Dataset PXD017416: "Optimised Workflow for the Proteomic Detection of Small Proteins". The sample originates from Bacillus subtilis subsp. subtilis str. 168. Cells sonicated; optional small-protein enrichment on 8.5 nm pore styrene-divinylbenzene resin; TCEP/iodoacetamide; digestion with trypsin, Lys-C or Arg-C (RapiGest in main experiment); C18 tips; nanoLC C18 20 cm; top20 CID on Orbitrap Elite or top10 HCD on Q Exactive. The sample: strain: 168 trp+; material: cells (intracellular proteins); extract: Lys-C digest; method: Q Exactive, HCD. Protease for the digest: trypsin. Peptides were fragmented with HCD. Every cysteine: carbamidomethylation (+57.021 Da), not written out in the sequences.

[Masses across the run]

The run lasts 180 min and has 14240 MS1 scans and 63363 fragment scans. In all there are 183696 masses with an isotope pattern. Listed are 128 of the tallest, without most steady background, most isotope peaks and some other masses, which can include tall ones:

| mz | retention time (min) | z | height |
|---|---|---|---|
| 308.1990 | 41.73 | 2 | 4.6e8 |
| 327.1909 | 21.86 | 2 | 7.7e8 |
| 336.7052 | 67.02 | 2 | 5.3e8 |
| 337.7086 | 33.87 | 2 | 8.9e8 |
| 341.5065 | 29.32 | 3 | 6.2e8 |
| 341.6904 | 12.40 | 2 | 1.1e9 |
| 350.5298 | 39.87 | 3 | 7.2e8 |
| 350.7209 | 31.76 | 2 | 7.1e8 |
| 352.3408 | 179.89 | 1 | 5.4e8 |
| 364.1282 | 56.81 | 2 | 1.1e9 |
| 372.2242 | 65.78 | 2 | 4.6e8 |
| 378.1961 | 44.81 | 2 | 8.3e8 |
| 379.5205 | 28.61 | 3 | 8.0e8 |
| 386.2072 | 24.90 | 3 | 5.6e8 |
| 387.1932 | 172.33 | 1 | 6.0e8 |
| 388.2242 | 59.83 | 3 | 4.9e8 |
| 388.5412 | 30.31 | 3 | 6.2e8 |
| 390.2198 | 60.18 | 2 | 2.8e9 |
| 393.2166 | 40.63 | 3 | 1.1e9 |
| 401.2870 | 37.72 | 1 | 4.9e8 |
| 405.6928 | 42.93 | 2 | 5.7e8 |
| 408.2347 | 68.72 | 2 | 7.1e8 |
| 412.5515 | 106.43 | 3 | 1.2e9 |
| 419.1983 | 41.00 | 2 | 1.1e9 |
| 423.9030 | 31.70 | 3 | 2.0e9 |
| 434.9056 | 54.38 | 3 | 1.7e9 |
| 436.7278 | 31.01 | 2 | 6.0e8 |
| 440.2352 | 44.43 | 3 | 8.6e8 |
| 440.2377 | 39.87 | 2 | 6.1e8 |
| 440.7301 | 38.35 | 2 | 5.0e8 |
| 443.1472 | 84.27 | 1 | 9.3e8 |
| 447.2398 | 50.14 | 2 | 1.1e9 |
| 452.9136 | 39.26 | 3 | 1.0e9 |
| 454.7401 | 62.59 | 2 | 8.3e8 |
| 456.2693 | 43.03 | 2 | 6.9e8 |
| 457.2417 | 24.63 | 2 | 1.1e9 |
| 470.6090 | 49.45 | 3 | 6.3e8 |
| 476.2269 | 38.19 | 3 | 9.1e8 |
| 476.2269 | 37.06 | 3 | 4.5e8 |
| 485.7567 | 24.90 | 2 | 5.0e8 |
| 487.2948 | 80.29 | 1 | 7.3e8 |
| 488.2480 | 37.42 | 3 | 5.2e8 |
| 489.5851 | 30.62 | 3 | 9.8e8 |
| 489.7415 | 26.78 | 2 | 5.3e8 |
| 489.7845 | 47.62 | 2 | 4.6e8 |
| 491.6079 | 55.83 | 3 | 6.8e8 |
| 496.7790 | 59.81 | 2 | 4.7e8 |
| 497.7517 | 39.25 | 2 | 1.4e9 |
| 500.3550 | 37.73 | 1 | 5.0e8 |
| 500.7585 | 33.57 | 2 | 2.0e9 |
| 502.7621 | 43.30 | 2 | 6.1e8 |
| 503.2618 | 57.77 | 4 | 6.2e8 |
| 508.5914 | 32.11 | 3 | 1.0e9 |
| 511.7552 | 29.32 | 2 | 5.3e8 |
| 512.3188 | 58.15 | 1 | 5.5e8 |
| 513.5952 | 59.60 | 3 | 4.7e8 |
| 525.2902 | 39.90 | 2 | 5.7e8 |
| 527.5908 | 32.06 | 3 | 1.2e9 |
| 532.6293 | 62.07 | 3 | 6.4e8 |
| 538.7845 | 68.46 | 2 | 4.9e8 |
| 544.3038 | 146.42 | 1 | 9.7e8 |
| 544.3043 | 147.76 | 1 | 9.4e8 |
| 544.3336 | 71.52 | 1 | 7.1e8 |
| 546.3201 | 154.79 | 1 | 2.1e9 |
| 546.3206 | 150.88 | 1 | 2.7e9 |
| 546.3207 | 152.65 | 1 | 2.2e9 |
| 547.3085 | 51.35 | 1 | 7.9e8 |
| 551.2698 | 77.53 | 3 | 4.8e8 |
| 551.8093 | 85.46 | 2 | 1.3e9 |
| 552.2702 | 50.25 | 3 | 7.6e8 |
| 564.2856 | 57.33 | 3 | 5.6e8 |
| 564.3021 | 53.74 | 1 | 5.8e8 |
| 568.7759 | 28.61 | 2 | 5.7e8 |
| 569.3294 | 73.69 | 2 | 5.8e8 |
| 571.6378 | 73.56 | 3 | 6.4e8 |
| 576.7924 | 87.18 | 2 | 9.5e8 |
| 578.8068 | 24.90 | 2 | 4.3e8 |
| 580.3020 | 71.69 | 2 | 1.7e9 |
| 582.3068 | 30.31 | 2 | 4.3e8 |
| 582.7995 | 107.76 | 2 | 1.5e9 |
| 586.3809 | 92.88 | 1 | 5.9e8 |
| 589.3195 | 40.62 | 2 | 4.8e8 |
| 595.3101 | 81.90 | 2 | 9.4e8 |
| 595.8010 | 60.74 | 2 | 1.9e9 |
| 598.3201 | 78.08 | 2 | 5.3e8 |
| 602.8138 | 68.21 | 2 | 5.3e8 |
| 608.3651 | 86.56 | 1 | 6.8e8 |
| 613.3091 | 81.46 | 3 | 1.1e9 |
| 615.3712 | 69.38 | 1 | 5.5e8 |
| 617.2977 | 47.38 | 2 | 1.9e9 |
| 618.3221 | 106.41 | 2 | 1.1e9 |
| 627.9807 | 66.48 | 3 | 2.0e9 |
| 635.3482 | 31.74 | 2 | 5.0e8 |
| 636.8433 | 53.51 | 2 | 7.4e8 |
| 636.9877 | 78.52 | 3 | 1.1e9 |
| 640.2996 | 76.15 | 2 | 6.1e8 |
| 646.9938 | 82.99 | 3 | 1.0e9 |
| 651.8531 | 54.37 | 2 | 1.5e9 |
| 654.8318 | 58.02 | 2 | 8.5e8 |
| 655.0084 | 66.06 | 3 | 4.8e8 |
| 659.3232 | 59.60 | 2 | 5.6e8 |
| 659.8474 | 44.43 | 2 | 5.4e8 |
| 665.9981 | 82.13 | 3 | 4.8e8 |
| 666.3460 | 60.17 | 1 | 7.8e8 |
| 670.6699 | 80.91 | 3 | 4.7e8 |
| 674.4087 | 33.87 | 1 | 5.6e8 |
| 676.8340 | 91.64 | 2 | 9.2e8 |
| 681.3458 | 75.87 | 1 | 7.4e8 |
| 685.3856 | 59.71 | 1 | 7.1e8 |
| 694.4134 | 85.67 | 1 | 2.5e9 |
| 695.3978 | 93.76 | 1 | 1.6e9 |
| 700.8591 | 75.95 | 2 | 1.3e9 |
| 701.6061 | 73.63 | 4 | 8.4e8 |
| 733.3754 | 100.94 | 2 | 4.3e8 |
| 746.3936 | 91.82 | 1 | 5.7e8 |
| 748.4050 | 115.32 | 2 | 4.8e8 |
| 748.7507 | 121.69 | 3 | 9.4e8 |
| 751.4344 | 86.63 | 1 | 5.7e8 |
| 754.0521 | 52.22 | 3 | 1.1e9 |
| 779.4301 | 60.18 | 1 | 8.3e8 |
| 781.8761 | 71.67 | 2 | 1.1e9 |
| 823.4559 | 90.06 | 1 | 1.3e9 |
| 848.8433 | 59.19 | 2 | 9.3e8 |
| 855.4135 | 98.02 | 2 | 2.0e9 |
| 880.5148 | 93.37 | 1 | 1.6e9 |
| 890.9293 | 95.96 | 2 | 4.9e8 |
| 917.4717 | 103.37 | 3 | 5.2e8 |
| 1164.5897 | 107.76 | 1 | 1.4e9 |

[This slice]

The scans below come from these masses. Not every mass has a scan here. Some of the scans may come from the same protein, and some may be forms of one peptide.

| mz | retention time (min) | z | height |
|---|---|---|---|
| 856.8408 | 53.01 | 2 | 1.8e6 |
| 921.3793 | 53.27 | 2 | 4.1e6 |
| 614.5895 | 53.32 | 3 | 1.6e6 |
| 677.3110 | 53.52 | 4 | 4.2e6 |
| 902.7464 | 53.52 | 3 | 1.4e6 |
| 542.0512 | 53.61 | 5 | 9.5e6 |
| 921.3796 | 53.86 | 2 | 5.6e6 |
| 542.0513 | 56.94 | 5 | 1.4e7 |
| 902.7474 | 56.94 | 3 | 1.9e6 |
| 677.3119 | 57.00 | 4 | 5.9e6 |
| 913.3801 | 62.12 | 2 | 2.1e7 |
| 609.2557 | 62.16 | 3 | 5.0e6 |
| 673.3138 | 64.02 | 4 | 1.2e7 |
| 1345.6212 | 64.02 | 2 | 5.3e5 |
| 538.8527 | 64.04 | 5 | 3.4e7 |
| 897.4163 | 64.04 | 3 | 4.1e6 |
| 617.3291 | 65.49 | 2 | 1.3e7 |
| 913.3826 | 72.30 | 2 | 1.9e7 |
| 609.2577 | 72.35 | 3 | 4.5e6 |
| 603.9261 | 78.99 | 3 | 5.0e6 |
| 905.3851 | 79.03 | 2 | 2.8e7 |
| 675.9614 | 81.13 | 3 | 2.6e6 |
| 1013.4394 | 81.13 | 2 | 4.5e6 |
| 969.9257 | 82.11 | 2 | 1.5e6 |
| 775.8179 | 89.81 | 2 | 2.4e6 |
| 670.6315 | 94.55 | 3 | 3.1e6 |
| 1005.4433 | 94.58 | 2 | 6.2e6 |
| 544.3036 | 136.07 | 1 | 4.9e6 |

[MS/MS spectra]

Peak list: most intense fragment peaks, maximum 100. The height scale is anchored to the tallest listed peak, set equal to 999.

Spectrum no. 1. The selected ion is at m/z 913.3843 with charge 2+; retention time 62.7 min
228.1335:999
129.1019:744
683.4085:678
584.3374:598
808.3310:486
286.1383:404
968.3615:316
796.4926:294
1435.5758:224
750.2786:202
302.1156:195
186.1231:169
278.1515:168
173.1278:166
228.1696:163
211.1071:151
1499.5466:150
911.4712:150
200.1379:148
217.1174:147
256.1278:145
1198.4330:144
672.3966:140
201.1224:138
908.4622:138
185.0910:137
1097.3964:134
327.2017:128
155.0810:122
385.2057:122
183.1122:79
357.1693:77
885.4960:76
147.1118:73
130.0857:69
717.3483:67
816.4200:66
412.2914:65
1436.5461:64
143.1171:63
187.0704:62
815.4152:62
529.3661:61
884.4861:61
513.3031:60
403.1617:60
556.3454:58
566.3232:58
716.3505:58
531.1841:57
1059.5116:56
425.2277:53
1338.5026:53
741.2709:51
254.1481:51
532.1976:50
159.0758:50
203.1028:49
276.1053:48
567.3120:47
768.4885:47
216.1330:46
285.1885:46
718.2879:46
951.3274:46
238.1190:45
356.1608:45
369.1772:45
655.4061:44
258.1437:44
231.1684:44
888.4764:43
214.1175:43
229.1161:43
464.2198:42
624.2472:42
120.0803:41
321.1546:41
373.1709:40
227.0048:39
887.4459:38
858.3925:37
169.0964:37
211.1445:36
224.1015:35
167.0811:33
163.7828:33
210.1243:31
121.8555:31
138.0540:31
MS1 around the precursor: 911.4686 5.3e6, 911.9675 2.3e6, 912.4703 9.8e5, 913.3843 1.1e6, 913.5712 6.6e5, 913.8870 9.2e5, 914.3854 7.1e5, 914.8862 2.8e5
Annotated peaks:
y(1)	147.1118
y(2)	278.1515
y(4)	464.2198
y(5)	624.2472
y(7)	808.3310
y(8)	968.3615
y(9)	1097.3964
y(10)	1198.4330
y(13)	1499.5466
y(13)++	750.2786
b(2)	228.1335
b(3)	327.2017
b(8)	858.3925
y(1)-H2O	129.1019
y(1)-NH3	130.0857
y(8)-NH3	951.3274
y(12)-CH4SO	1338.5026
y(13)-H2O++	741.2709
b(2)-H2O	210.1243
b(2)-NH3	211.1071
a(2)	200.1379
VPG internal	254.1481
PGM(+15.99) internal	302.1156
PGM(+15.99)T internal	403.1617
PSCGE internal	531.1841
Putative IDs:
* LNVPGM(+15.99)TECPSCGEMK (confidence 95%)

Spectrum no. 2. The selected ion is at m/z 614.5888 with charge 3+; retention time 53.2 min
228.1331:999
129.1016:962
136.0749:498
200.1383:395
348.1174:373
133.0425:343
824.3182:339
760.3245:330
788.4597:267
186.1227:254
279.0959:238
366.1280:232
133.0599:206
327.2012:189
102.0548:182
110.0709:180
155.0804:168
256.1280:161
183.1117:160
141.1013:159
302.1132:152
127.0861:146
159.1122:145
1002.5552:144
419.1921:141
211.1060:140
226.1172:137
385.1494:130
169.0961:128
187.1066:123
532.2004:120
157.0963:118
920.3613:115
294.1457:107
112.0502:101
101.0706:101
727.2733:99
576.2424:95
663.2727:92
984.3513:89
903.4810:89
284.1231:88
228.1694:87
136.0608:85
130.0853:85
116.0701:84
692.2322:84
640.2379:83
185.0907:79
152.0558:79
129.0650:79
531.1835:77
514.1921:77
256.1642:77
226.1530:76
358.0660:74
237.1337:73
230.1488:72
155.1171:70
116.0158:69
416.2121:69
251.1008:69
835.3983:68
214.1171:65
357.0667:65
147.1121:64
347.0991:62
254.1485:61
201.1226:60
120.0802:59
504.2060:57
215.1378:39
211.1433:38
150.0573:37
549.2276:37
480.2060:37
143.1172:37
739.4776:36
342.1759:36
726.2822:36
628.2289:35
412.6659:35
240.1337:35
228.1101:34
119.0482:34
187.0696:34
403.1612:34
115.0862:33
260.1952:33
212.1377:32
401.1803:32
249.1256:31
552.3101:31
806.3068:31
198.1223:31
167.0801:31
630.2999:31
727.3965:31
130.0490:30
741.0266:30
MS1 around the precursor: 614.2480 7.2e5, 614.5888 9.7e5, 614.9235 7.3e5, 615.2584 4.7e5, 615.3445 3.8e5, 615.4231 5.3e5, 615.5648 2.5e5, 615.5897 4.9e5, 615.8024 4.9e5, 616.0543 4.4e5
Against scan 1, the neutral mass is about 15.99 Da heavier. The peaks in common include that scan's b(2), b(3) and y(1). Moved by the same mass: that scan's y(2) to 294.1457, y(4) to 480.2060, y(5) to 640.2379, y(7) to 824.3182, y(8) to 984.3513.
Annotated peaks:
y(1)	147.1121
y(2)	294.1457
y(4)	480.2060
y(5)	640.2379
y(6)	727.2733
y(7)	824.3182
y(7)++	412.6659
y(8)	984.3513
b(2)	228.1331
b(3)	327.2012
y(1)-H2O	129.1016
y(1)-NH3	130.0853
y(2)-CH4SO	230.1488
y(4)-CH4SO	416.2121
y(5)-CH4SO	576.2424
y(6)-CH4SO	663.2727
y(7)-CH4SO	760.3245
y(7)-H2O	806.3068
b(2)-NH3	211.1060
a(2)	200.1383
VPG internal	254.1485
PGM(+15.99) internal	302.1132
CGE internal	347.0991
VPGM(+15.99) internal	401.1803
PGM(+15.99)T internal	403.1612
PSCGE internal	531.1835
PGM(+15.99)TE internal	532.2004
PGM(+15.99)TEC internal	692.2322
Imm-E	102.0548
Imm-C(cam)	133.0425
Putative IDs:
* LNVPGM(+15.99)TECPSCGEM(+15.99)K (confidence 95%)
* LNVP(+15.99)GMTECPSCGEM(+15.99)K (confidence 5%)

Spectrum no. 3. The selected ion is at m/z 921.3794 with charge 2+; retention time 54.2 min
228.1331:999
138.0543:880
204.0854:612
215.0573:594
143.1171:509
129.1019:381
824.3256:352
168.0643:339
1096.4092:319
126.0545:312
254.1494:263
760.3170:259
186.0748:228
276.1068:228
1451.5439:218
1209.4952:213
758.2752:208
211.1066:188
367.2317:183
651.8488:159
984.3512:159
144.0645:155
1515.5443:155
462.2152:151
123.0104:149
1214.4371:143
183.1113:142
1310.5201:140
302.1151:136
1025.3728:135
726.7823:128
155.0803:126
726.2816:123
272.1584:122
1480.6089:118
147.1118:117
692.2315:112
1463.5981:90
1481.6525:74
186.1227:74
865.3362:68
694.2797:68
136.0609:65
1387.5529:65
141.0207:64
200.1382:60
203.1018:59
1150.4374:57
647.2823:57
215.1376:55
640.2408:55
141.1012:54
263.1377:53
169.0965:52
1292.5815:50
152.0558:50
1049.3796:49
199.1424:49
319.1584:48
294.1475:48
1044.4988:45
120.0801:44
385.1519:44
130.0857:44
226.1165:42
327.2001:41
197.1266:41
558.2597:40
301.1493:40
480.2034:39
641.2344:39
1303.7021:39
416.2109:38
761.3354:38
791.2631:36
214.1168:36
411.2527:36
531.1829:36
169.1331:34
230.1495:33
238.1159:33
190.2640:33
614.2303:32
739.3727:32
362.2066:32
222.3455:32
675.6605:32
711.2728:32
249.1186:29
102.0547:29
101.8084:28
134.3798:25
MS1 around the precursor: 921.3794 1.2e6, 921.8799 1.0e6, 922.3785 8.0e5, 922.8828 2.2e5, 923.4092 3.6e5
The same neutral mass as scan 2, at another charge. Recurring here: scan 2's b(2), b(3), y(1), y(2), y(4), y(5), y(7) and y(8).
Annotated peaks:
y(1)	147.1118
y(2)	294.1475
y(4)	480.2034
y(5)	640.2408
y(7)	824.3256
y(8)	984.3512
y(10)	1214.4371
y(13)	1515.5443
y(13)++	758.2752
b(2)	228.1331
b(3)	327.2001
y(1)-H2O	129.1019
y(1)-NH3	130.0857
y(2)-CH4SO	230.1495
y(4)-CH4SO	416.2109
y(10)-CH4SO	1150.4374
y(13)-CH4SO	1451.5439
y(13)-CH4SO++	726.2816
b(2)-NH3	211.1066
a(2)	200.1382
VPG internal	254.1494
PGM(+15.99) internal	302.1151
PSCGE internal	531.1829
PGM(+15.99)TEC internal	692.2315
Imm-E	102.0547
y(13)-CH4SO++ isotope	726.7823
Putative IDs:
* LNVPGM(+15.99)TECPSCGEM(+15.99)K (confidence 98%)

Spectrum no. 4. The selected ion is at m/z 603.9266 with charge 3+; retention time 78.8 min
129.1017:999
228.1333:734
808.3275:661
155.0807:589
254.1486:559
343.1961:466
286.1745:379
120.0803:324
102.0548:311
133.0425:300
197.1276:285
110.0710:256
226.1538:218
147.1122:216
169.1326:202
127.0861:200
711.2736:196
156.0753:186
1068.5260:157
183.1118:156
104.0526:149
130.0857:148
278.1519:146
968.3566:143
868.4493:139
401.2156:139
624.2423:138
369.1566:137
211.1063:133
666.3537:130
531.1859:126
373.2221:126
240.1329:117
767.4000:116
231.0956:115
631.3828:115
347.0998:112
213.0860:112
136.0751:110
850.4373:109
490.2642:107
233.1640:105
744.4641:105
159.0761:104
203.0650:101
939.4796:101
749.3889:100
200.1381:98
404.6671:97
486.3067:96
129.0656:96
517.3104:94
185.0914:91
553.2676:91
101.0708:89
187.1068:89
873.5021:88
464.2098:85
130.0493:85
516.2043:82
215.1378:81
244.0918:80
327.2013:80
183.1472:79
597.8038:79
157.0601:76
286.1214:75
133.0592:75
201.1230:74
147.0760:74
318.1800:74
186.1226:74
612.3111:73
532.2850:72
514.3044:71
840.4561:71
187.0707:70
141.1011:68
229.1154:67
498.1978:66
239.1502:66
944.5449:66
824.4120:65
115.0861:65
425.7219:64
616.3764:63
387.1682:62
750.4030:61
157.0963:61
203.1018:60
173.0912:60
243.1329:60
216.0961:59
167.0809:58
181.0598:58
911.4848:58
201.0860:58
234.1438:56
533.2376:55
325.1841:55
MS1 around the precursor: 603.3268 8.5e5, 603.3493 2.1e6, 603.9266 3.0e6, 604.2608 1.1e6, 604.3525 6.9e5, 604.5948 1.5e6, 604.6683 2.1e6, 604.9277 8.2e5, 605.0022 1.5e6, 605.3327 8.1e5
Against scan 1, this peptide measures about 16.00 Da lighter. Recurring here: that scan's b(2), b(3), y(1), y(2), y(4), y(5), y(7) and y(8).
Annotated peaks:
y(1)	147.1122
y(2)	278.1519
y(4)	464.2098
y(5)	624.2423
y(6)	711.2736
y(7)	808.3275
y(7)++	404.6671
y(8)	968.3566
b(2)	228.1333
b(3)	327.2013
b(6)	612.3111
y(1)-H2O	129.1017
y(1)-NH3	130.0857
b(2)-NH3	211.1063
a(2)	200.1381
VPG internal	254.1486
PGM internal	286.1214
CGE internal	347.0998
PGMT internal	387.1682
PSCGE internal	531.1859
Imm-E	102.0548
Imm-M	104.0526
Imm-C(cam)	133.0425
Putative IDs:
* LNVPGMTECPSCGEMK (confidence 99%)

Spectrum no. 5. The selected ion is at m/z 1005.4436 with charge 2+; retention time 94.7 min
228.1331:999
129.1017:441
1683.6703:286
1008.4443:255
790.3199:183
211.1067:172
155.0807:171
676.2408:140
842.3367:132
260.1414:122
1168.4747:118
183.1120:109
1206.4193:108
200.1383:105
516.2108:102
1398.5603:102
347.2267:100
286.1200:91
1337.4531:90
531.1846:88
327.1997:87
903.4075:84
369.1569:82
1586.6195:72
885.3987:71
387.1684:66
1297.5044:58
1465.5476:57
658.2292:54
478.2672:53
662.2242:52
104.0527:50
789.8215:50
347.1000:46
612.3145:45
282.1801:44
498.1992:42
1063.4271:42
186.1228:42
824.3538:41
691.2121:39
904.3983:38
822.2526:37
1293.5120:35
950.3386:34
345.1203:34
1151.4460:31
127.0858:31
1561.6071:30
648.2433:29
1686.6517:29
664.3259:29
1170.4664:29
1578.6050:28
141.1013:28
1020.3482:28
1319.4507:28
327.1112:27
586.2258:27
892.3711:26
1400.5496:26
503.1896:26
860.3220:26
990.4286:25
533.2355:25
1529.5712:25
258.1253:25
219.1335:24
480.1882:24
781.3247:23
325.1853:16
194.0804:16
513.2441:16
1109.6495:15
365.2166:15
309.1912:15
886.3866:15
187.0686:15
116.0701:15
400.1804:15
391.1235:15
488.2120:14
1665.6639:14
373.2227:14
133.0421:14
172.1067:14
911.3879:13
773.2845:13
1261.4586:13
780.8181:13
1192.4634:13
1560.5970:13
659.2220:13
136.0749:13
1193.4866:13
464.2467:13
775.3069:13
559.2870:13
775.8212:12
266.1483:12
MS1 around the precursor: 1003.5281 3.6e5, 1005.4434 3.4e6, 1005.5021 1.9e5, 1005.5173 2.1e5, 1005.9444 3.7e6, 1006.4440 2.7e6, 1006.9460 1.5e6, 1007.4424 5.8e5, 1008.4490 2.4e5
Compared with scan 4, the neutral mass is about 200.11 Da heavier. Shared peaks include that scan's b(2), b(3) and b(6). Moved by the same mass: scan 4's y(1) to 347.2267 (y(3) here), y(2) to 478.2672 (y(4) here), y(4) to 664.3259 (y(6) here), y(5) to 824.3538 (y(7) here), y(6) to 911.3879 (y(8) here).
Annotated peaks:
y(2)	219.1335
y(3)	347.2267
y(4)	478.2672
y(6)	664.3259
y(7)	824.3538
y(8)	911.3879
y(9)	1008.4443
y(10)	1168.4747
y(11)	1297.5044
y(12)	1398.5603
y(14)	1586.6195
y(15)	1683.6703
y(15)++	842.3367
b(2)	228.1331
b(3)	327.1997
b(6)	612.3145
y(9)-H2O	990.4286
y(10)-NH3	1151.4460
y(15)-H2O	1665.6639
b(2)-NH3	211.1067
b(3)-H2O	309.1912
b(5)-NH3	464.2467
a(2)	200.1383
PG-CO internal	127.0858
PG internal	155.0807
GE internal	187.0686
MK internal	260.1414
PGM internal	286.1200
CPS-H2O internal	327.1112
CPS internal	345.1203
CGE internal	347.1000
MKL internal	373.2227
PGMT internal	387.1684
TEC internal	391.1235
PGMTE internal	516.2108
PSCGE internal	531.1846
PSCGEM internal	662.2242
PGMTEC internal	676.2408
Imm-M	104.0527
Imm-C(cam)	133.0421
Putative IDs:
* LNVPGMTECPSCGEMKLS (confidence 99%)

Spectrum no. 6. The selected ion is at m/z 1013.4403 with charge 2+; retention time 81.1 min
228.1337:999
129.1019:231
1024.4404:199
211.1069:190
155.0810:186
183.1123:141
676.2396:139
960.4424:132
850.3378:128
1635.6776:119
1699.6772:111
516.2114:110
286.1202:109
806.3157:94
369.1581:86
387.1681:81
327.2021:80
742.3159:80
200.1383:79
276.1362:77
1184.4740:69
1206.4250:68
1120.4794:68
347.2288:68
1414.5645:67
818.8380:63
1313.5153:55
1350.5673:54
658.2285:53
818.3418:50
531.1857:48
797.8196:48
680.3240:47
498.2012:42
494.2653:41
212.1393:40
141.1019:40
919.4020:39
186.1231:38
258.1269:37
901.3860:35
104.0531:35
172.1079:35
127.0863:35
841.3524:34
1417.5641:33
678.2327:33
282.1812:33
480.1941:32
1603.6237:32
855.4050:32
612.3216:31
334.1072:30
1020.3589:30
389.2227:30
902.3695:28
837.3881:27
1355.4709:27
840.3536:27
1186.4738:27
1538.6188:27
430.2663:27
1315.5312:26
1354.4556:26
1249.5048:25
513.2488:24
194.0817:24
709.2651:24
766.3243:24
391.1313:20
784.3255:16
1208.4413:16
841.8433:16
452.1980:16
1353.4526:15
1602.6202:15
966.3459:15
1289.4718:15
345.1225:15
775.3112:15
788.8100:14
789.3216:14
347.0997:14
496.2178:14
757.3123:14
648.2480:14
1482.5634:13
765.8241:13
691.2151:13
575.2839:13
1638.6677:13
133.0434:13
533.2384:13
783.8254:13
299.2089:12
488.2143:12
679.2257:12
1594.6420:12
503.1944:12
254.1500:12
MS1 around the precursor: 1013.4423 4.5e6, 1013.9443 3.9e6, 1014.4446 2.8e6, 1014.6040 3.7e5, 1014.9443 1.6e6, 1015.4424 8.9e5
Relative to scan 5, this peptide measures about 15.99 Da heavier. The peaks in common include that scan's b(2), b(3), b(6) and y(3). Moved by the same mass: scan 5's y(4) to 494.2653, y(6) to 680.3240, y(7) to 840.3536, y(9) to 1024.4404, y(10) to 1184.4740.
Annotated peaks:
y(3)	347.2288
y(4)	494.2653
y(6)	680.3240
y(7)	840.3536
y(9)	1024.4404
y(10)	1184.4740
y(11)	1313.5153
y(12)	1414.5645
y(14)	1602.6202
y(15)	1699.6772
y(15)++	850.3378
b(2)	228.1337
b(3)	327.2021
b(6)	612.3216
y(4)-CH4SO	430.2663
y(9)-CH4SO	960.4424
y(10)-CH4SO	1120.4794
y(12)-CH4SO	1350.5673
y(14)-CH4SO	1538.6188
y(15)-CH4SO	1635.6776
y(15)-CH4SO++	818.3418
b(2)-NH3	211.1069
a(2)	200.1383
a(3)	299.2089
PG-CO internal	127.0863
PG internal	155.0810
VPG internal	254.1500
M(+15.99)K internal	276.1362
PGM internal	286.1202
GEM(+15.99) internal	334.1072
CPS internal	345.1225
CGE internal	347.0997
PGMT internal	387.1681
M(+15.99)KL internal	389.2227
PGMTE internal	516.2114
PSCGE internal	531.1857
PGMTEC internal	676.2396
Imm-M	104.0531
Imm-C(cam)	133.0434
y(15)-CH4SO++ isotope	818.8380
Putative IDs:
* LNVPGMTECPSCGEM(+15.99)KLS (confidence 99%)

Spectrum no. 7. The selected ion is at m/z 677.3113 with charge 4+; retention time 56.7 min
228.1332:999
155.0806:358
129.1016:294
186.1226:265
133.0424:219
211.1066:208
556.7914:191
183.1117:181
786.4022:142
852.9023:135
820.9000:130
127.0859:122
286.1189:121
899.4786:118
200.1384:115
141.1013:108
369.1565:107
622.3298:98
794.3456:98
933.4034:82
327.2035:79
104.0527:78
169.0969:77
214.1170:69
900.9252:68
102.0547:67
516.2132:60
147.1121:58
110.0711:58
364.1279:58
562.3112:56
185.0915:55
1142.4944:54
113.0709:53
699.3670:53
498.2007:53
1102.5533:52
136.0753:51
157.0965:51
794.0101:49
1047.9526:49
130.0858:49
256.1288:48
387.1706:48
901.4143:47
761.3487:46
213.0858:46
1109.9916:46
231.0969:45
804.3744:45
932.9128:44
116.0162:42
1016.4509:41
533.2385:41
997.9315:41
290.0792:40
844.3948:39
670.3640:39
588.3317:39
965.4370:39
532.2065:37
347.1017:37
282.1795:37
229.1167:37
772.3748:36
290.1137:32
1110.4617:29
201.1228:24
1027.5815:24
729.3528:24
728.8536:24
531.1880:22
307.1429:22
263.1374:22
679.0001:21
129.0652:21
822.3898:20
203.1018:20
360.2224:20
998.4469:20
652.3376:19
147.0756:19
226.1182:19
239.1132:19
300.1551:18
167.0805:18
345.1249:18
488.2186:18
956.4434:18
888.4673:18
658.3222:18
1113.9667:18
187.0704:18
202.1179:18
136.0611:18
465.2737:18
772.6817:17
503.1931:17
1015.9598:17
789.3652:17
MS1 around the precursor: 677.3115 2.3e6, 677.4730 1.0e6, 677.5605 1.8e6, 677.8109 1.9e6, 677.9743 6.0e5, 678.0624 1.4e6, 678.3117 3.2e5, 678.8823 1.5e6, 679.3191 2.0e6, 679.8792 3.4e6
Compared with scan 6, this peptide measures about 680.35 Da heavier. Recurring here: that scan's b(2) and b(3). Moved by the same mass: that scan's y(3) to 1027.5815 (y(8) here).
Annotated peaks:
y(1)	147.1121
y(2)	307.1429
y(4)	562.3112
y(5)	699.3670
y(6)	786.4022
y(7)	899.4786
y(8)	1027.5815
y(10)++	652.3376
y(13)++	804.3744
y(14)++	852.9023
y(15)++	932.9128
y(17)++	1047.9526
y(20)+++	794.0101
b(2)	228.1332
b(3)	327.2035
y(1)-H2O	129.1016
y(1)-NH3	130.0858
y(2)-NH3	290.1137
y(13)-CH4SO++	772.3748
y(14)-CH4SO++	820.9000
y(14)-NH3++	844.3948
y(17)-CH4SO++	1015.9598
b(2)-NH3	211.1066
b(20)-NH3++	1142.4944
a(2)	200.1384
PGM internal	286.1189
CGE internal	347.1017
PGMT internal	387.1706
PGMTE internal	516.2132
PSCGE internal	531.1880
Imm-E	102.0547
Imm-M	104.0527
Imm-H	110.0711
Imm-C(cam)	133.0424
y(20)+++ isotope	794.3456
Putative IDs:
* LNVPGMTECPSCGEM(+15.99)KLSHRVCK (confidence 99%)

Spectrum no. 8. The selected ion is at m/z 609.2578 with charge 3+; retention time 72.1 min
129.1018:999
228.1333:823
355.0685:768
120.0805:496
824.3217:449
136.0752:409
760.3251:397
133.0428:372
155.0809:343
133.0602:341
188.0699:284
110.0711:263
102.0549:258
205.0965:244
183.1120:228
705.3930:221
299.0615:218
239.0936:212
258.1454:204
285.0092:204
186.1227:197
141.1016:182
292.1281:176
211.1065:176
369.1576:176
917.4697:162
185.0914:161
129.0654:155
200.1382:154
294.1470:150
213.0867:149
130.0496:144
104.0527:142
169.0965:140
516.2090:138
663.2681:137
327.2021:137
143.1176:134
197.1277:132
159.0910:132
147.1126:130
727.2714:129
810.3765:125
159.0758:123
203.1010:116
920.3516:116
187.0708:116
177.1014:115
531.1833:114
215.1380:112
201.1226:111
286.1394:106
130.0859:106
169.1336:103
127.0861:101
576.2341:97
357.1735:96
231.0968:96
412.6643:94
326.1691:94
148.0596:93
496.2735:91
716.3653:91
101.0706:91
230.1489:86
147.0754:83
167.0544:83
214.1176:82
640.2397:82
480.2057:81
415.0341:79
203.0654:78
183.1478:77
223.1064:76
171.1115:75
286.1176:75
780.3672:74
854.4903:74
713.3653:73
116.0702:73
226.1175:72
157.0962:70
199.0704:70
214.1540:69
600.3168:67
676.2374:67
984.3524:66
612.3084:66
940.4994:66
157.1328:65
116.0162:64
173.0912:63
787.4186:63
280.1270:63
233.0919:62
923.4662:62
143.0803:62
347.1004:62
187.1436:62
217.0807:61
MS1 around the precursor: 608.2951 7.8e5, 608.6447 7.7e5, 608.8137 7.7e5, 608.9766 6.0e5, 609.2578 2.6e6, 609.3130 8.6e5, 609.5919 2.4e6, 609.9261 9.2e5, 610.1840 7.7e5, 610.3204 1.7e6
The same neutral mass as scan 1, at another charge, but 9 min later. A modification may sit on another residue here, which would move the fragments between the two sites. Shared peaks include that scan's b(2), b(3) and y(1).
Annotated peaks:
y(1)	147.1126
y(2)	294.1470
y(4)	480.2057
y(5)	640.2397
y(6)	727.2714
y(7)	824.3217
y(7)++	412.6643
y(8)	984.3524
b(2)	228.1333
b(3)	327.2021
b(6)	612.3084
b(7)	713.3653
y(1)-H2O	129.1018
y(1)-NH3	130.0859
y(2)-CH4SO	230.1489
y(7)-CH4SO	760.3251
y(8)-CH4SO	920.3516
b(2)-NH3	211.1065
a(2)	200.1382
Imm-E	102.0549
Imm-M	104.0527
Imm-C(cam)	133.0428
Putative IDs:
* LNVPGMTECPSCGEM(+15.99)K (confidence 99%)

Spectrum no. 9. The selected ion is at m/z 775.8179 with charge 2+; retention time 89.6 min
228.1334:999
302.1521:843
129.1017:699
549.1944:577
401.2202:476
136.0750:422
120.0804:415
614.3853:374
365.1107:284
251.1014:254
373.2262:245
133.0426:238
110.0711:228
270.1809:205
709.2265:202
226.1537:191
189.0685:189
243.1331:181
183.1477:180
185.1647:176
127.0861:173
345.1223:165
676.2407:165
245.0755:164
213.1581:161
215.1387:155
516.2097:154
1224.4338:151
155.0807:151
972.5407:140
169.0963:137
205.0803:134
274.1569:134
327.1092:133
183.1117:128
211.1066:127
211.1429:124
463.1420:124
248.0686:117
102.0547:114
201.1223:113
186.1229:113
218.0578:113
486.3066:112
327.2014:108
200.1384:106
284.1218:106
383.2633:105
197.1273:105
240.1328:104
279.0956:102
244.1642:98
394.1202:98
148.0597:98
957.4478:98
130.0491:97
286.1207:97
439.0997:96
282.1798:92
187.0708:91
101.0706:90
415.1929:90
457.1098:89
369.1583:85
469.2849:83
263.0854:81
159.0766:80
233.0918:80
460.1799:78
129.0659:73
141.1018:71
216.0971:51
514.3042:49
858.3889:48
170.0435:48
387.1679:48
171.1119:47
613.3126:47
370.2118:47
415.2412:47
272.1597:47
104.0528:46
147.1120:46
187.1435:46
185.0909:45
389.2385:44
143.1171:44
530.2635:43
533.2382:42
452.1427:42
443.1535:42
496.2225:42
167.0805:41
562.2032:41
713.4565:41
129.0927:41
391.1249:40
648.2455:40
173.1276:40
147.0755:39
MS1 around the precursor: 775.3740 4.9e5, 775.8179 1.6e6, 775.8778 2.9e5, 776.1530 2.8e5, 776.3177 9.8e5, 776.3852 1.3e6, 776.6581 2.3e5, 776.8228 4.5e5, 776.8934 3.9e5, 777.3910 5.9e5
Compared with scan 4, the neutral mass is about 259.14 Da lighter. Recurring here: scan 4's b(2) and b(3). Shifted by that mass: scan 4's y(5) to 365.1107 (y(3) here), y(6) to 452.1427 (y(4) here), y(7) to 549.1944 (y(5) here), y(8) to 709.2265 (y(6) here).
Annotated peaks:
y(1)	148.0597
y(2)	205.0803
y(3)	365.1107
y(4)	452.1427
y(5)	549.1944
y(6)	709.2265
y(11)	1224.4338
b(2)	228.1334
b(3)	327.2014
y(1)-H2O	130.0491
y(2)-H2O	187.0708
b(2)-NH3	211.1066
a(2)	200.1384
PGM internal	286.1207
CPS-H2O internal	327.1092
CPS internal	345.1223
PGMT internal	387.1679
TEC internal	391.1249
PGMTE internal	516.2097
PGMTEC internal	676.2407
Imm-E	102.0547
Imm-M	104.0528
Imm-C(cam)	133.0426
Putative IDs:
* LNVPGMTECPSCGE (confidence 99%)

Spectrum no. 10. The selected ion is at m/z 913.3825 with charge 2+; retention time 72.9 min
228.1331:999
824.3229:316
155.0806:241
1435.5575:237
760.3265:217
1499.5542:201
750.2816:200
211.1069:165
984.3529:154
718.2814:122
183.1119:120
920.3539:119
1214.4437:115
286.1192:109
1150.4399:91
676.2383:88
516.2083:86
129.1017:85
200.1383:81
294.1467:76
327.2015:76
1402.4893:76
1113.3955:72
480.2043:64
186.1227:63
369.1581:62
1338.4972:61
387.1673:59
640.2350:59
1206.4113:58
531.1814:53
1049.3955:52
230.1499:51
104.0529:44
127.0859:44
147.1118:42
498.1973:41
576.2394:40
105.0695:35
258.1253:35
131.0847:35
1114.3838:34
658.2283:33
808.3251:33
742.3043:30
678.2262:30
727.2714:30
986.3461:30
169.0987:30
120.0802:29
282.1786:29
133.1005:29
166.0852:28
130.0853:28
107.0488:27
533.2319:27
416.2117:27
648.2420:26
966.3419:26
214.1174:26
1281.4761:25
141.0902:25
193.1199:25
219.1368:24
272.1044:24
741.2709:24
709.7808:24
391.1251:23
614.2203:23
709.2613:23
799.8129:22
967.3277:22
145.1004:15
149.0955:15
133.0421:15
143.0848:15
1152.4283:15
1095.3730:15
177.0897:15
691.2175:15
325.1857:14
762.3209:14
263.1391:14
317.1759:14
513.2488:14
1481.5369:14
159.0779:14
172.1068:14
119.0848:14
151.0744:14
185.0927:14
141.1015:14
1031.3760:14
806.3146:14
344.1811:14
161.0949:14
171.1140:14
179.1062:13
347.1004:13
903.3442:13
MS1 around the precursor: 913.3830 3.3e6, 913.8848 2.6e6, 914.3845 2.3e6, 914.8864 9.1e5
Same neutral mass as scan 8, at another charge. Recurring here: scan 8's b(3), y(1), y(2), y(4), y(5), y(6), y(7) and y(8).
Annotated peaks:
y(1)	147.1118
y(2)	294.1467
y(4)	480.2043
y(5)	640.2350
y(6)	727.2714
y(7)	824.3229
y(8)	984.3529
y(9)	1113.3955
y(10)	1214.4437
y(13)	1499.5542
y(13)++	750.2816
y(14)++	799.8129
b(2)	228.1331
b(3)	327.2015
y(1)-H2O	129.1017
y(1)-NH3	130.0853
y(2)-CH4SO	230.1499
y(4)-CH4SO	416.2117
y(5)-CH4SO	576.2394
y(6)-H2O	709.2613
y(7)-CH4SO	760.3265
y(7)-H2O	806.3146
y(8)-CH4SO	920.3539
y(8)-H2O	966.3419
y(8)-NH3	967.3277
y(9)-CH4SO	1049.3955
y(10)-CH4SO	1150.4399
y(11)-CH4SO	1281.4761
y(12)-CH4SO	1338.4972
y(13)-CH4SO	1435.5575
y(13)-H2O	1481.5369
y(13)-CH4SO++	718.2814
y(13)-H2O++	741.2709
b(2)-NH3	211.1069
a(2)	200.1383
PG-CO internal	127.0859
PG internal	155.0806
PS internal	185.0927
NV-CO internal	186.1227
NV internal	214.1174
PGM internal	286.1192
CGE internal	347.1004
PGMT internal	387.1673
TEC internal	391.1251
PGMTE internal	516.2083
PSCGE internal	531.1814
PGMTEC internal	676.2383
Imm-M	104.0529
Imm-C(cam)	133.0421
Putative IDs:
* LNVPGMTECPSCGEM(+15.99)K (confidence 99%)

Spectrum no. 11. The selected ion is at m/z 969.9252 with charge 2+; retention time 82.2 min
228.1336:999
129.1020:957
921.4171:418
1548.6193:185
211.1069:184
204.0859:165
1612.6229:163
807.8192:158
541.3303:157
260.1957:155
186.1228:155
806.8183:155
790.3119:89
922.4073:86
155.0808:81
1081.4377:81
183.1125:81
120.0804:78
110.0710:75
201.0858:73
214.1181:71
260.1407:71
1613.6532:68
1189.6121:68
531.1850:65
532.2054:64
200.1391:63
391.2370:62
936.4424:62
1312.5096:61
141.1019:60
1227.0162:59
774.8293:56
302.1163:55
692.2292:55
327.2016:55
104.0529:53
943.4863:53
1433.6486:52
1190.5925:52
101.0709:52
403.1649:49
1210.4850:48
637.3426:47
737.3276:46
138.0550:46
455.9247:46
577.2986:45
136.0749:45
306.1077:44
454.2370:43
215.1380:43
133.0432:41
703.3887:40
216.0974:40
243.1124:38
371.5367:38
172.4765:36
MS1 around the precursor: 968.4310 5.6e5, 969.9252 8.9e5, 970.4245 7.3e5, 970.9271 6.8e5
Compared with scan 6, the neutral mass is about 87.03 Da lighter. The peaks in common include scan 6's b(2) and b(3). Moved by the same mass, divided by the ion's charge: that scan's y(3) to 260.1957 (y(2) here), y(15) to 1612.6229 (y(14) here), y(15)++ to 806.8183 (y(14)++ here).
Annotated peaks:
y(2)	260.1957
y(3)	391.2370
y(5)	577.2986
y(6)	737.3276
y(8)	921.4171
y(9)	1081.4377
y(10)	1210.4850
y(14)	1612.6229
y(14)++	806.8183
b(2)	228.1336
b(3)	327.2016
b(14)	1548.6193
y(14)-CH4SO++	774.8293
b(2)-NH3	211.1069
a(2)	200.1391
PG internal	155.0808
NV-CO internal	186.1228
NV internal	214.1181
MK internal	260.1407
PGM(+15.99) internal	302.1163
GM(+15.99)T internal	306.1077
PGM(+15.99)T internal	403.1649
PSCGE internal	531.1850
PGM(+15.99)TE internal	532.2054
Imm-M	104.0529
Imm-C(cam)	133.0432
Putative IDs:
* LNVPGM(+15.99)TECPSCGEMKL (confidence 98%)

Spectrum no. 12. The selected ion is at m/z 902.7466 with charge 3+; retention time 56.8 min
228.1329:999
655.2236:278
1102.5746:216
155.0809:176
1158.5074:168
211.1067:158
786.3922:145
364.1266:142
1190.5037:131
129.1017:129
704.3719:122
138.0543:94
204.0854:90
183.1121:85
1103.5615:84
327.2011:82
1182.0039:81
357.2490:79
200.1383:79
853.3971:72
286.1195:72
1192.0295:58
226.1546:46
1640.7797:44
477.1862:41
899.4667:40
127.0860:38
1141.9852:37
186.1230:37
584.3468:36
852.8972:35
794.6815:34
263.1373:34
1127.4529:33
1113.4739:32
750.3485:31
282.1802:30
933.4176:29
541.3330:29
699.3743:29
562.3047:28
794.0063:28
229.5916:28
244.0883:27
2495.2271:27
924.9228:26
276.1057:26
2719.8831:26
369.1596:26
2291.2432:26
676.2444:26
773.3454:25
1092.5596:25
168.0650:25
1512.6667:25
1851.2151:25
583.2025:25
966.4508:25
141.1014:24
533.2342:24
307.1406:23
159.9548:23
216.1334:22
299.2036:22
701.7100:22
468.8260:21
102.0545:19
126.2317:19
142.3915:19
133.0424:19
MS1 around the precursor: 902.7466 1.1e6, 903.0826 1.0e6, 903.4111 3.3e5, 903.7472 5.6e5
The same neutral mass as scan 7, in a different charge state and at about the same time. Shared peaks include scan 7's b(3), y(2), y(4), y(5), y(6), y(7), y(14)++ and y(20)+++.
Annotated peaks:
y(2)	307.1406
y(4)	562.3047
y(5)	699.3743
y(6)	786.3922
y(7)	899.4667
y(14)++	852.8972
y(18)++	1113.4739
y(19)++	1141.9852
y(20)++	1190.5037
y(20)+++	794.0063
b(2)	228.1329
b(3)	327.2011
y(1)-H2O	129.1017
y(14)-CH4SO	1640.7797
y(20)-CH4SO++	1158.5074
y(20)-NH3++	1182.0039
b(2)-NH3	211.1067
b(21)-NH3++	1192.0295
a(2)	200.1383
a(3)	299.2036
PGM internal	286.1195
Imm-E	102.0545
Imm-C(cam)	133.0424
y(14)++ isotope	853.3971
Putative IDs:
* LNVPGMTECPSCGEM(+15.99)KLSHRVCK (confidence 65%)
* LNVPGM(+15.99)TECPSCGEMKLSHRVCK (confidence 25%)

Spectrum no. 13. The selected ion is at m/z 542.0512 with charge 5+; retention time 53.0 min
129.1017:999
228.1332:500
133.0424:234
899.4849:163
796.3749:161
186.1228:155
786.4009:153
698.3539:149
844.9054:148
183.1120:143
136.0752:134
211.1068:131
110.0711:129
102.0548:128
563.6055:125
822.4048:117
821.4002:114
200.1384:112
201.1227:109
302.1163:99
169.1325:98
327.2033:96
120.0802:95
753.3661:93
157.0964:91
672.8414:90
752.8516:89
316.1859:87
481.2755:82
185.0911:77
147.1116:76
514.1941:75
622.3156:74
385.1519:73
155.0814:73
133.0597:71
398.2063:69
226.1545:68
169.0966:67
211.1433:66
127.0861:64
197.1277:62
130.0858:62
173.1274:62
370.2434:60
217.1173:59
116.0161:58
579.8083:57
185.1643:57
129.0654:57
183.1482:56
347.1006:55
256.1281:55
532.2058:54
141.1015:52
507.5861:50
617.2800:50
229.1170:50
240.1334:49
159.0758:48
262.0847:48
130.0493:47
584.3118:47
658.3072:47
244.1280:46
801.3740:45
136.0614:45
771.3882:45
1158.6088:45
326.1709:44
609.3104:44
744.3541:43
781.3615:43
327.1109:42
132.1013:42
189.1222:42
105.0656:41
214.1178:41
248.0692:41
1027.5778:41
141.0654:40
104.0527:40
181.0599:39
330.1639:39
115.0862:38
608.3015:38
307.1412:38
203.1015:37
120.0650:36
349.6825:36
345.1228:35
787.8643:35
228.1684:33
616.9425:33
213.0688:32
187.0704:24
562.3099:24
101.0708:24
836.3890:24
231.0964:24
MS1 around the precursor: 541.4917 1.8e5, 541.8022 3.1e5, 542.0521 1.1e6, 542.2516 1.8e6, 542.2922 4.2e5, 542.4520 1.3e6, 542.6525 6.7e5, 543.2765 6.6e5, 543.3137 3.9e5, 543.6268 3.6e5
Same neutral mass as scan 7, at another charge, but 4 min earlier. A modification may sit on another residue here, which would move the fragments between the two sites. Recurring here: that scan's b(2), b(3), y(1), y(2), y(4), y(6), y(7) and y(8).
Annotated peaks:
y(1)	147.1116
y(2)	307.1412
y(4)	562.3099
y(6)	786.4009
y(7)	899.4849
y(8)	1027.5778
y(9)	1158.6088
y(9)++	579.8083
y(11)++	672.8414
y(12)++	752.8516
y(13)++	796.3749
y(14)++	844.9054
y(14)+++	563.6055
y(15)+++	616.9425
b(2)	228.1332
b(3)	327.2033
b(5)	481.2755
y(1)-H2O	129.1017
y(1)-NH3	130.0858
y(12)-NH3++	744.3541
y(13)-NH3++	787.8643
y(14)-NH3++	836.3890
b(2)-NH3	211.1068
a(2)	200.1384
PGM(+15.99) internal	302.1163
CPS-H2O internal	327.1109
CPS internal	345.1228
CGE internal	347.1006
PGM(+15.99)TE internal	532.2058
Imm-E	102.0548
Imm-M	104.0527
Imm-H	110.0711
Imm-C(cam)	133.0424
y(15)+++ isotope	617.2800
Putative IDs:
* LNVPGM(+15.99)TECPSCGEMKLSHRVCK (confidence 95%)

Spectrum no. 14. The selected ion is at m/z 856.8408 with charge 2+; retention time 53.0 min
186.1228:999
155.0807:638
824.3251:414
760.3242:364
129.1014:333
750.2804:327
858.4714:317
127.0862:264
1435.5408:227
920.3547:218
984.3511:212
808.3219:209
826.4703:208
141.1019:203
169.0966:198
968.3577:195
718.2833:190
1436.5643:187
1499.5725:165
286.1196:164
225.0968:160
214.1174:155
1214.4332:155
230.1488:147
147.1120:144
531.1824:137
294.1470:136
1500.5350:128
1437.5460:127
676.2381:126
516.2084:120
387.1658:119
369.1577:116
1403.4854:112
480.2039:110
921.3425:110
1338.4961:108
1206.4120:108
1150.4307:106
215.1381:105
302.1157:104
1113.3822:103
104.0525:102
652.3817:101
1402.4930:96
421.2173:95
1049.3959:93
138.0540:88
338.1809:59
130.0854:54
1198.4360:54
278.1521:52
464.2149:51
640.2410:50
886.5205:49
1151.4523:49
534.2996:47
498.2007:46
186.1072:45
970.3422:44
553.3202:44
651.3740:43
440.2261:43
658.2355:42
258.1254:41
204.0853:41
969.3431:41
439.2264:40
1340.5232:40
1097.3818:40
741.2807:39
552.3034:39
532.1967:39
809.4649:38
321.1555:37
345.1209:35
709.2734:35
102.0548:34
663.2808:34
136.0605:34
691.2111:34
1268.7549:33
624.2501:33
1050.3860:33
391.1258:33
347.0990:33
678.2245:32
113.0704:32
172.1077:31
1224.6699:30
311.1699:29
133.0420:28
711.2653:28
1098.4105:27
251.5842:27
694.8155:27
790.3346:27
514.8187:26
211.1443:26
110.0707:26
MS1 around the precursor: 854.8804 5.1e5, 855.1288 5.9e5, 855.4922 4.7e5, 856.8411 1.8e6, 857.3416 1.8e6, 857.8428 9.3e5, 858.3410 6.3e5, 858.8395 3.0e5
Against scan 10, the neutral mass is about 113.08 Da lighter. The peaks in common include scan 10's y(4), y(5), y(7), y(8), y(9), y(10), y(13) and y(13)++. Shifted by that mass: scan 10's b(3) to 214.1174 (b(2) here).
Annotated peaks:
y(1)	147.1120
y(2)	294.1470
y(4)	480.2039
y(5)	640.2410
y(7)	824.3251
y(8)	984.3511
y(9)	1113.3822
y(10)	1214.4332
y(12)	1402.4930
y(13)	1499.5725
y(13)++	750.2804
b(2)	214.1174
b(3)	311.1699
y(1)-H2O	129.1014
y(1)-NH3	130.0854
y(2)-CH4SO	230.1488
y(7)-CH4SO	760.3242
y(8)-CH4SO	920.3547
y(9)-CH4SO	1049.3959
y(12)-CH4SO	1338.4961
y(13)-CH4SO++	718.2833
y(13)-H2O++	741.2807
a(2)	186.1228
PGM internal	286.1196
CPS internal	345.1209
CGE internal	347.0990
PGMT internal	387.1658
TEC internal	391.1258
PGMTE internal	516.2084
PSCGE internal	531.1824
PGMTEC internal	676.2381
Imm-E	102.0548
Imm-M	104.0525
Imm-C(cam)	133.0420
y(12) isotope	1403.4854
Putative IDs:
* NVPGMTECPSCGEM(+15.99)K (confidence 55%)
* NVPGM(+15.99)TECPSCGEMK (confidence 45%)

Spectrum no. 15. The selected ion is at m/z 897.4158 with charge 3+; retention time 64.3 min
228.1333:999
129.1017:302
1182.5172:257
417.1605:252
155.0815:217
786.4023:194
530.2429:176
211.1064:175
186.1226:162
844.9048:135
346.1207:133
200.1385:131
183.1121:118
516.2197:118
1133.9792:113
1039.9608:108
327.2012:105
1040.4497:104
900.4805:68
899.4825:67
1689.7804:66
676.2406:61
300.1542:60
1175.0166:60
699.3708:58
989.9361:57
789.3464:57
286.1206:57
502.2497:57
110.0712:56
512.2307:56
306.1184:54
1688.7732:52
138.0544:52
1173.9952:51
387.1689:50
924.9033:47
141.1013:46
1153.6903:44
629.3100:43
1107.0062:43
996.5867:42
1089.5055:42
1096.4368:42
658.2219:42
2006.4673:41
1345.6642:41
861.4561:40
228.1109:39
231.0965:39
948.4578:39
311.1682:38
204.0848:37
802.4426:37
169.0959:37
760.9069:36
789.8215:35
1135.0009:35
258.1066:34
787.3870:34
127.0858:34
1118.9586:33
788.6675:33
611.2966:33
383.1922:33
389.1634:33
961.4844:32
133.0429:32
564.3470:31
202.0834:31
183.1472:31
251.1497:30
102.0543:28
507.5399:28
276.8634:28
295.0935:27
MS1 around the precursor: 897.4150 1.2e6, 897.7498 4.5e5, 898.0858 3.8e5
Against scan 7, the neutral mass is about 15.99 Da lighter. Recurring here: scan 7's b(2), b(3), y(5), y(6) and y(7). Shifted by that mass, divided by the ion's charge: scan 7's y(14)++ to 844.9048, y(15)++ to 924.9033, y(17)++ to 1039.9608.
Annotated peaks:
y(5)	699.3708
y(6)	786.4023
y(7)	899.4825
y(14)	1688.7732
y(14)++	844.9048
y(15)++	924.9033
y(17)++	1039.9608
y(19)++	1133.9792
y(20)++	1182.5172
b(2)	228.1333
b(3)	327.2012
y(1)-H2O	129.1017
y(20)-NH3++	1173.9952
b(2)-NH3	211.1064
a(2)	200.1385
PG-CO internal	127.0858
PG internal	155.0815
TE internal	231.0965
PGM internal	286.1206
NVP internal	311.1682
PGMT internal	387.1689
PGMTEC internal	676.2406
Imm-E	102.0543
Imm-H	110.0712
Imm-C(cam)	133.0429
y(7) isotope	900.4805
y(14) isotope	1689.7804
Putative IDs:
* LNVPGMTECPSCGEMKLSHRVCK (confidence 90%)

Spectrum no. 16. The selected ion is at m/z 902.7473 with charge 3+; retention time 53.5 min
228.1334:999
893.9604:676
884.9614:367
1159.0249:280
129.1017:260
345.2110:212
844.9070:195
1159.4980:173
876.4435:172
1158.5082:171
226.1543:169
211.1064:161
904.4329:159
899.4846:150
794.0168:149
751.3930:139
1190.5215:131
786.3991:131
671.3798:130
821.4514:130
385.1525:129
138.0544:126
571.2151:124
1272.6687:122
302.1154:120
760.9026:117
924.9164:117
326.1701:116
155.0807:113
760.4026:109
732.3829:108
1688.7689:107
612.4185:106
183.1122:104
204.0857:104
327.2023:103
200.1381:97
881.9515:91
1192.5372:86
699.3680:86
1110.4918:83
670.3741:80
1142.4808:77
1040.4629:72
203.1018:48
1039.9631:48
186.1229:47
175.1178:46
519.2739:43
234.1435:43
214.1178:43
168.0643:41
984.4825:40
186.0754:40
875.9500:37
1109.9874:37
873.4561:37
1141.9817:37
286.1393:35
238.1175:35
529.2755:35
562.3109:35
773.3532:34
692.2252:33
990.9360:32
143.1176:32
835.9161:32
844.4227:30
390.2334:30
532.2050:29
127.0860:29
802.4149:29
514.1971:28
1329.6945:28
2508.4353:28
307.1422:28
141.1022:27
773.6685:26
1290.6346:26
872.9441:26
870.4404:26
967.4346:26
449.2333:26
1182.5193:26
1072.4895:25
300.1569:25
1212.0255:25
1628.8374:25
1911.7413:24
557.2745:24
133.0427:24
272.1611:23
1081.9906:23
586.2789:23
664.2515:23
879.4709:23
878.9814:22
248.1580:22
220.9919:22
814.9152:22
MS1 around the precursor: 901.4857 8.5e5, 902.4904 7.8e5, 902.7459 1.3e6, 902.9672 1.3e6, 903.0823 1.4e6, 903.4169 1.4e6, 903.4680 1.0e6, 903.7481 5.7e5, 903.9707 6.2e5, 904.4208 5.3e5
The same neutral mass as scan 13, in a different charge state. Recurring here: scan 13's b(2), b(3), y(2), y(4), y(6), y(7) and y(14)++.
Annotated peaks:
y(2)	307.1422
y(4)	562.3109
y(5)	699.3680
y(6)	786.3991
y(7)	899.4846
y(14)++	844.9070
y(15)++	924.9164
y(17)++	1039.9631
y(19)++	1141.9817
y(20)++	1190.5215
y(20)+++	794.0168
b(2)	228.1334
b(3)	327.2023
y(1)-H2O	129.1017
y(19)-CH4SO++	1109.9874
b(2)-NH3	211.1064
a(2)	200.1381
PGM(+15.99) internal	302.1154
PGM(+15.99)TE internal	532.2050
Imm-C(cam)	133.0427
y(17)++ isotope	1040.4629
y(19)-CH4SO++ isotope	1110.4918
y(19)++ isotope	1142.4808
Putative IDs:
* LNVPGM(+15.99)TECPSCGEMKLSHRVCK (confidence 98%)

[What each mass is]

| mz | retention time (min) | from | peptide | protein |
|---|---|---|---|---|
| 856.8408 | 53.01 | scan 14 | NVPGMTECPSCGEM(+15.99)K (site uncertain) | rpmF |
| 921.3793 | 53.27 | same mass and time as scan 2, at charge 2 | LNVPGM(+15.99)TECPSCGEM(+15.99)K (site uncertain) | rpmF |
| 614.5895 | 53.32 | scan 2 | LNVPGM(+15.99)TECPSCGEM(+15.99)K (site uncertain) | rpmF |
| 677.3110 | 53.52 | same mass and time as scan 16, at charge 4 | LNVPGM(+15.99)TECPSCGEMKLSHRVCK | rpmF |
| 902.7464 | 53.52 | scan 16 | LNVPGM(+15.99)TECPSCGEMKLSHRVCK | rpmF |
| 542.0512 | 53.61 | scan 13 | LNVPGM(+15.99)TECPSCGEMKLSHRVCK | rpmF |
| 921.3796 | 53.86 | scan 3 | LNVPGM(+15.99)TECPSCGEM(+15.99)K | rpmF |
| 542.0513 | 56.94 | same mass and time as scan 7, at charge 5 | LNVPGMTECPSCGEM(+15.99)KLSHRVCK | rpmF |
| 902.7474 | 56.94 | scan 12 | LNVPGMTECPSCGEM(+15.99)KLSHRVCK (site uncertain) | rpmF |
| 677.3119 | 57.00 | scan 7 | LNVPGMTECPSCGEM(+15.99)KLSHRVCK | rpmF |
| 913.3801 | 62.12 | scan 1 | LNVPGM(+15.99)TECPSCGEMK | rpmF |
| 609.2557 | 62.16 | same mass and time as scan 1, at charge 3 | LNVPGM(+15.99)TECPSCGEMK | rpmF |
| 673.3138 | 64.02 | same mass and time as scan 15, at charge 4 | LNVPGMTECPSCGEMKLSHRVCK | rpmF |
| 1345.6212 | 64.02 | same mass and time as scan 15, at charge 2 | LNVPGMTECPSCGEMKLSHRVCK | rpmF |
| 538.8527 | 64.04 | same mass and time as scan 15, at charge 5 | LNVPGMTECPSCGEMKLSHRVCK | rpmF |
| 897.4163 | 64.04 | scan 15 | LNVPGMTECPSCGEMKLSHRVCK | rpmF |
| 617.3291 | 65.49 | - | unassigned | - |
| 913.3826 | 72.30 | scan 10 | LNVPGMTECPSCGEM(+15.99)K | rpmF |
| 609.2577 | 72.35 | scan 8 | LNVPGMTECPSCGEM(+15.99)K | rpmF |
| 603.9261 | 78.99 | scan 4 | LNVPGMTECPSCGEMK | rpmF |
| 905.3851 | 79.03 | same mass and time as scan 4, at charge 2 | LNVPGMTECPSCGEMK | rpmF |
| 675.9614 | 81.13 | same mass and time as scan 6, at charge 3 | LNVPGMTECPSCGEM(+15.99)KLS | rpmF |
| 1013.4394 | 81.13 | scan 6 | LNVPGMTECPSCGEM(+15.99)KLS | rpmF |
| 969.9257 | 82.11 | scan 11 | LNVPGM(+15.99)TECPSCGEMKL | rpmF |
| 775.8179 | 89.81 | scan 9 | LNVPGMTECPSCGE | rpmF |
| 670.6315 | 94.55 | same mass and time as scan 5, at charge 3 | LNVPGMTECPSCGEMKLS | rpmF |
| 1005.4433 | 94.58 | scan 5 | LNVPGMTECPSCGEMKLS | rpmF |
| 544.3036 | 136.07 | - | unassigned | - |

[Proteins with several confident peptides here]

- Scans 1, 2, 3, 4, 5, 6, 7, 8, 9, 10, 11, 12, 13, 14, 15 and 16: 6 peptides of Large ribosomal subunit protein bL32 (rpmF, O34687). These scans cover residues 22-44 of its 59 residues.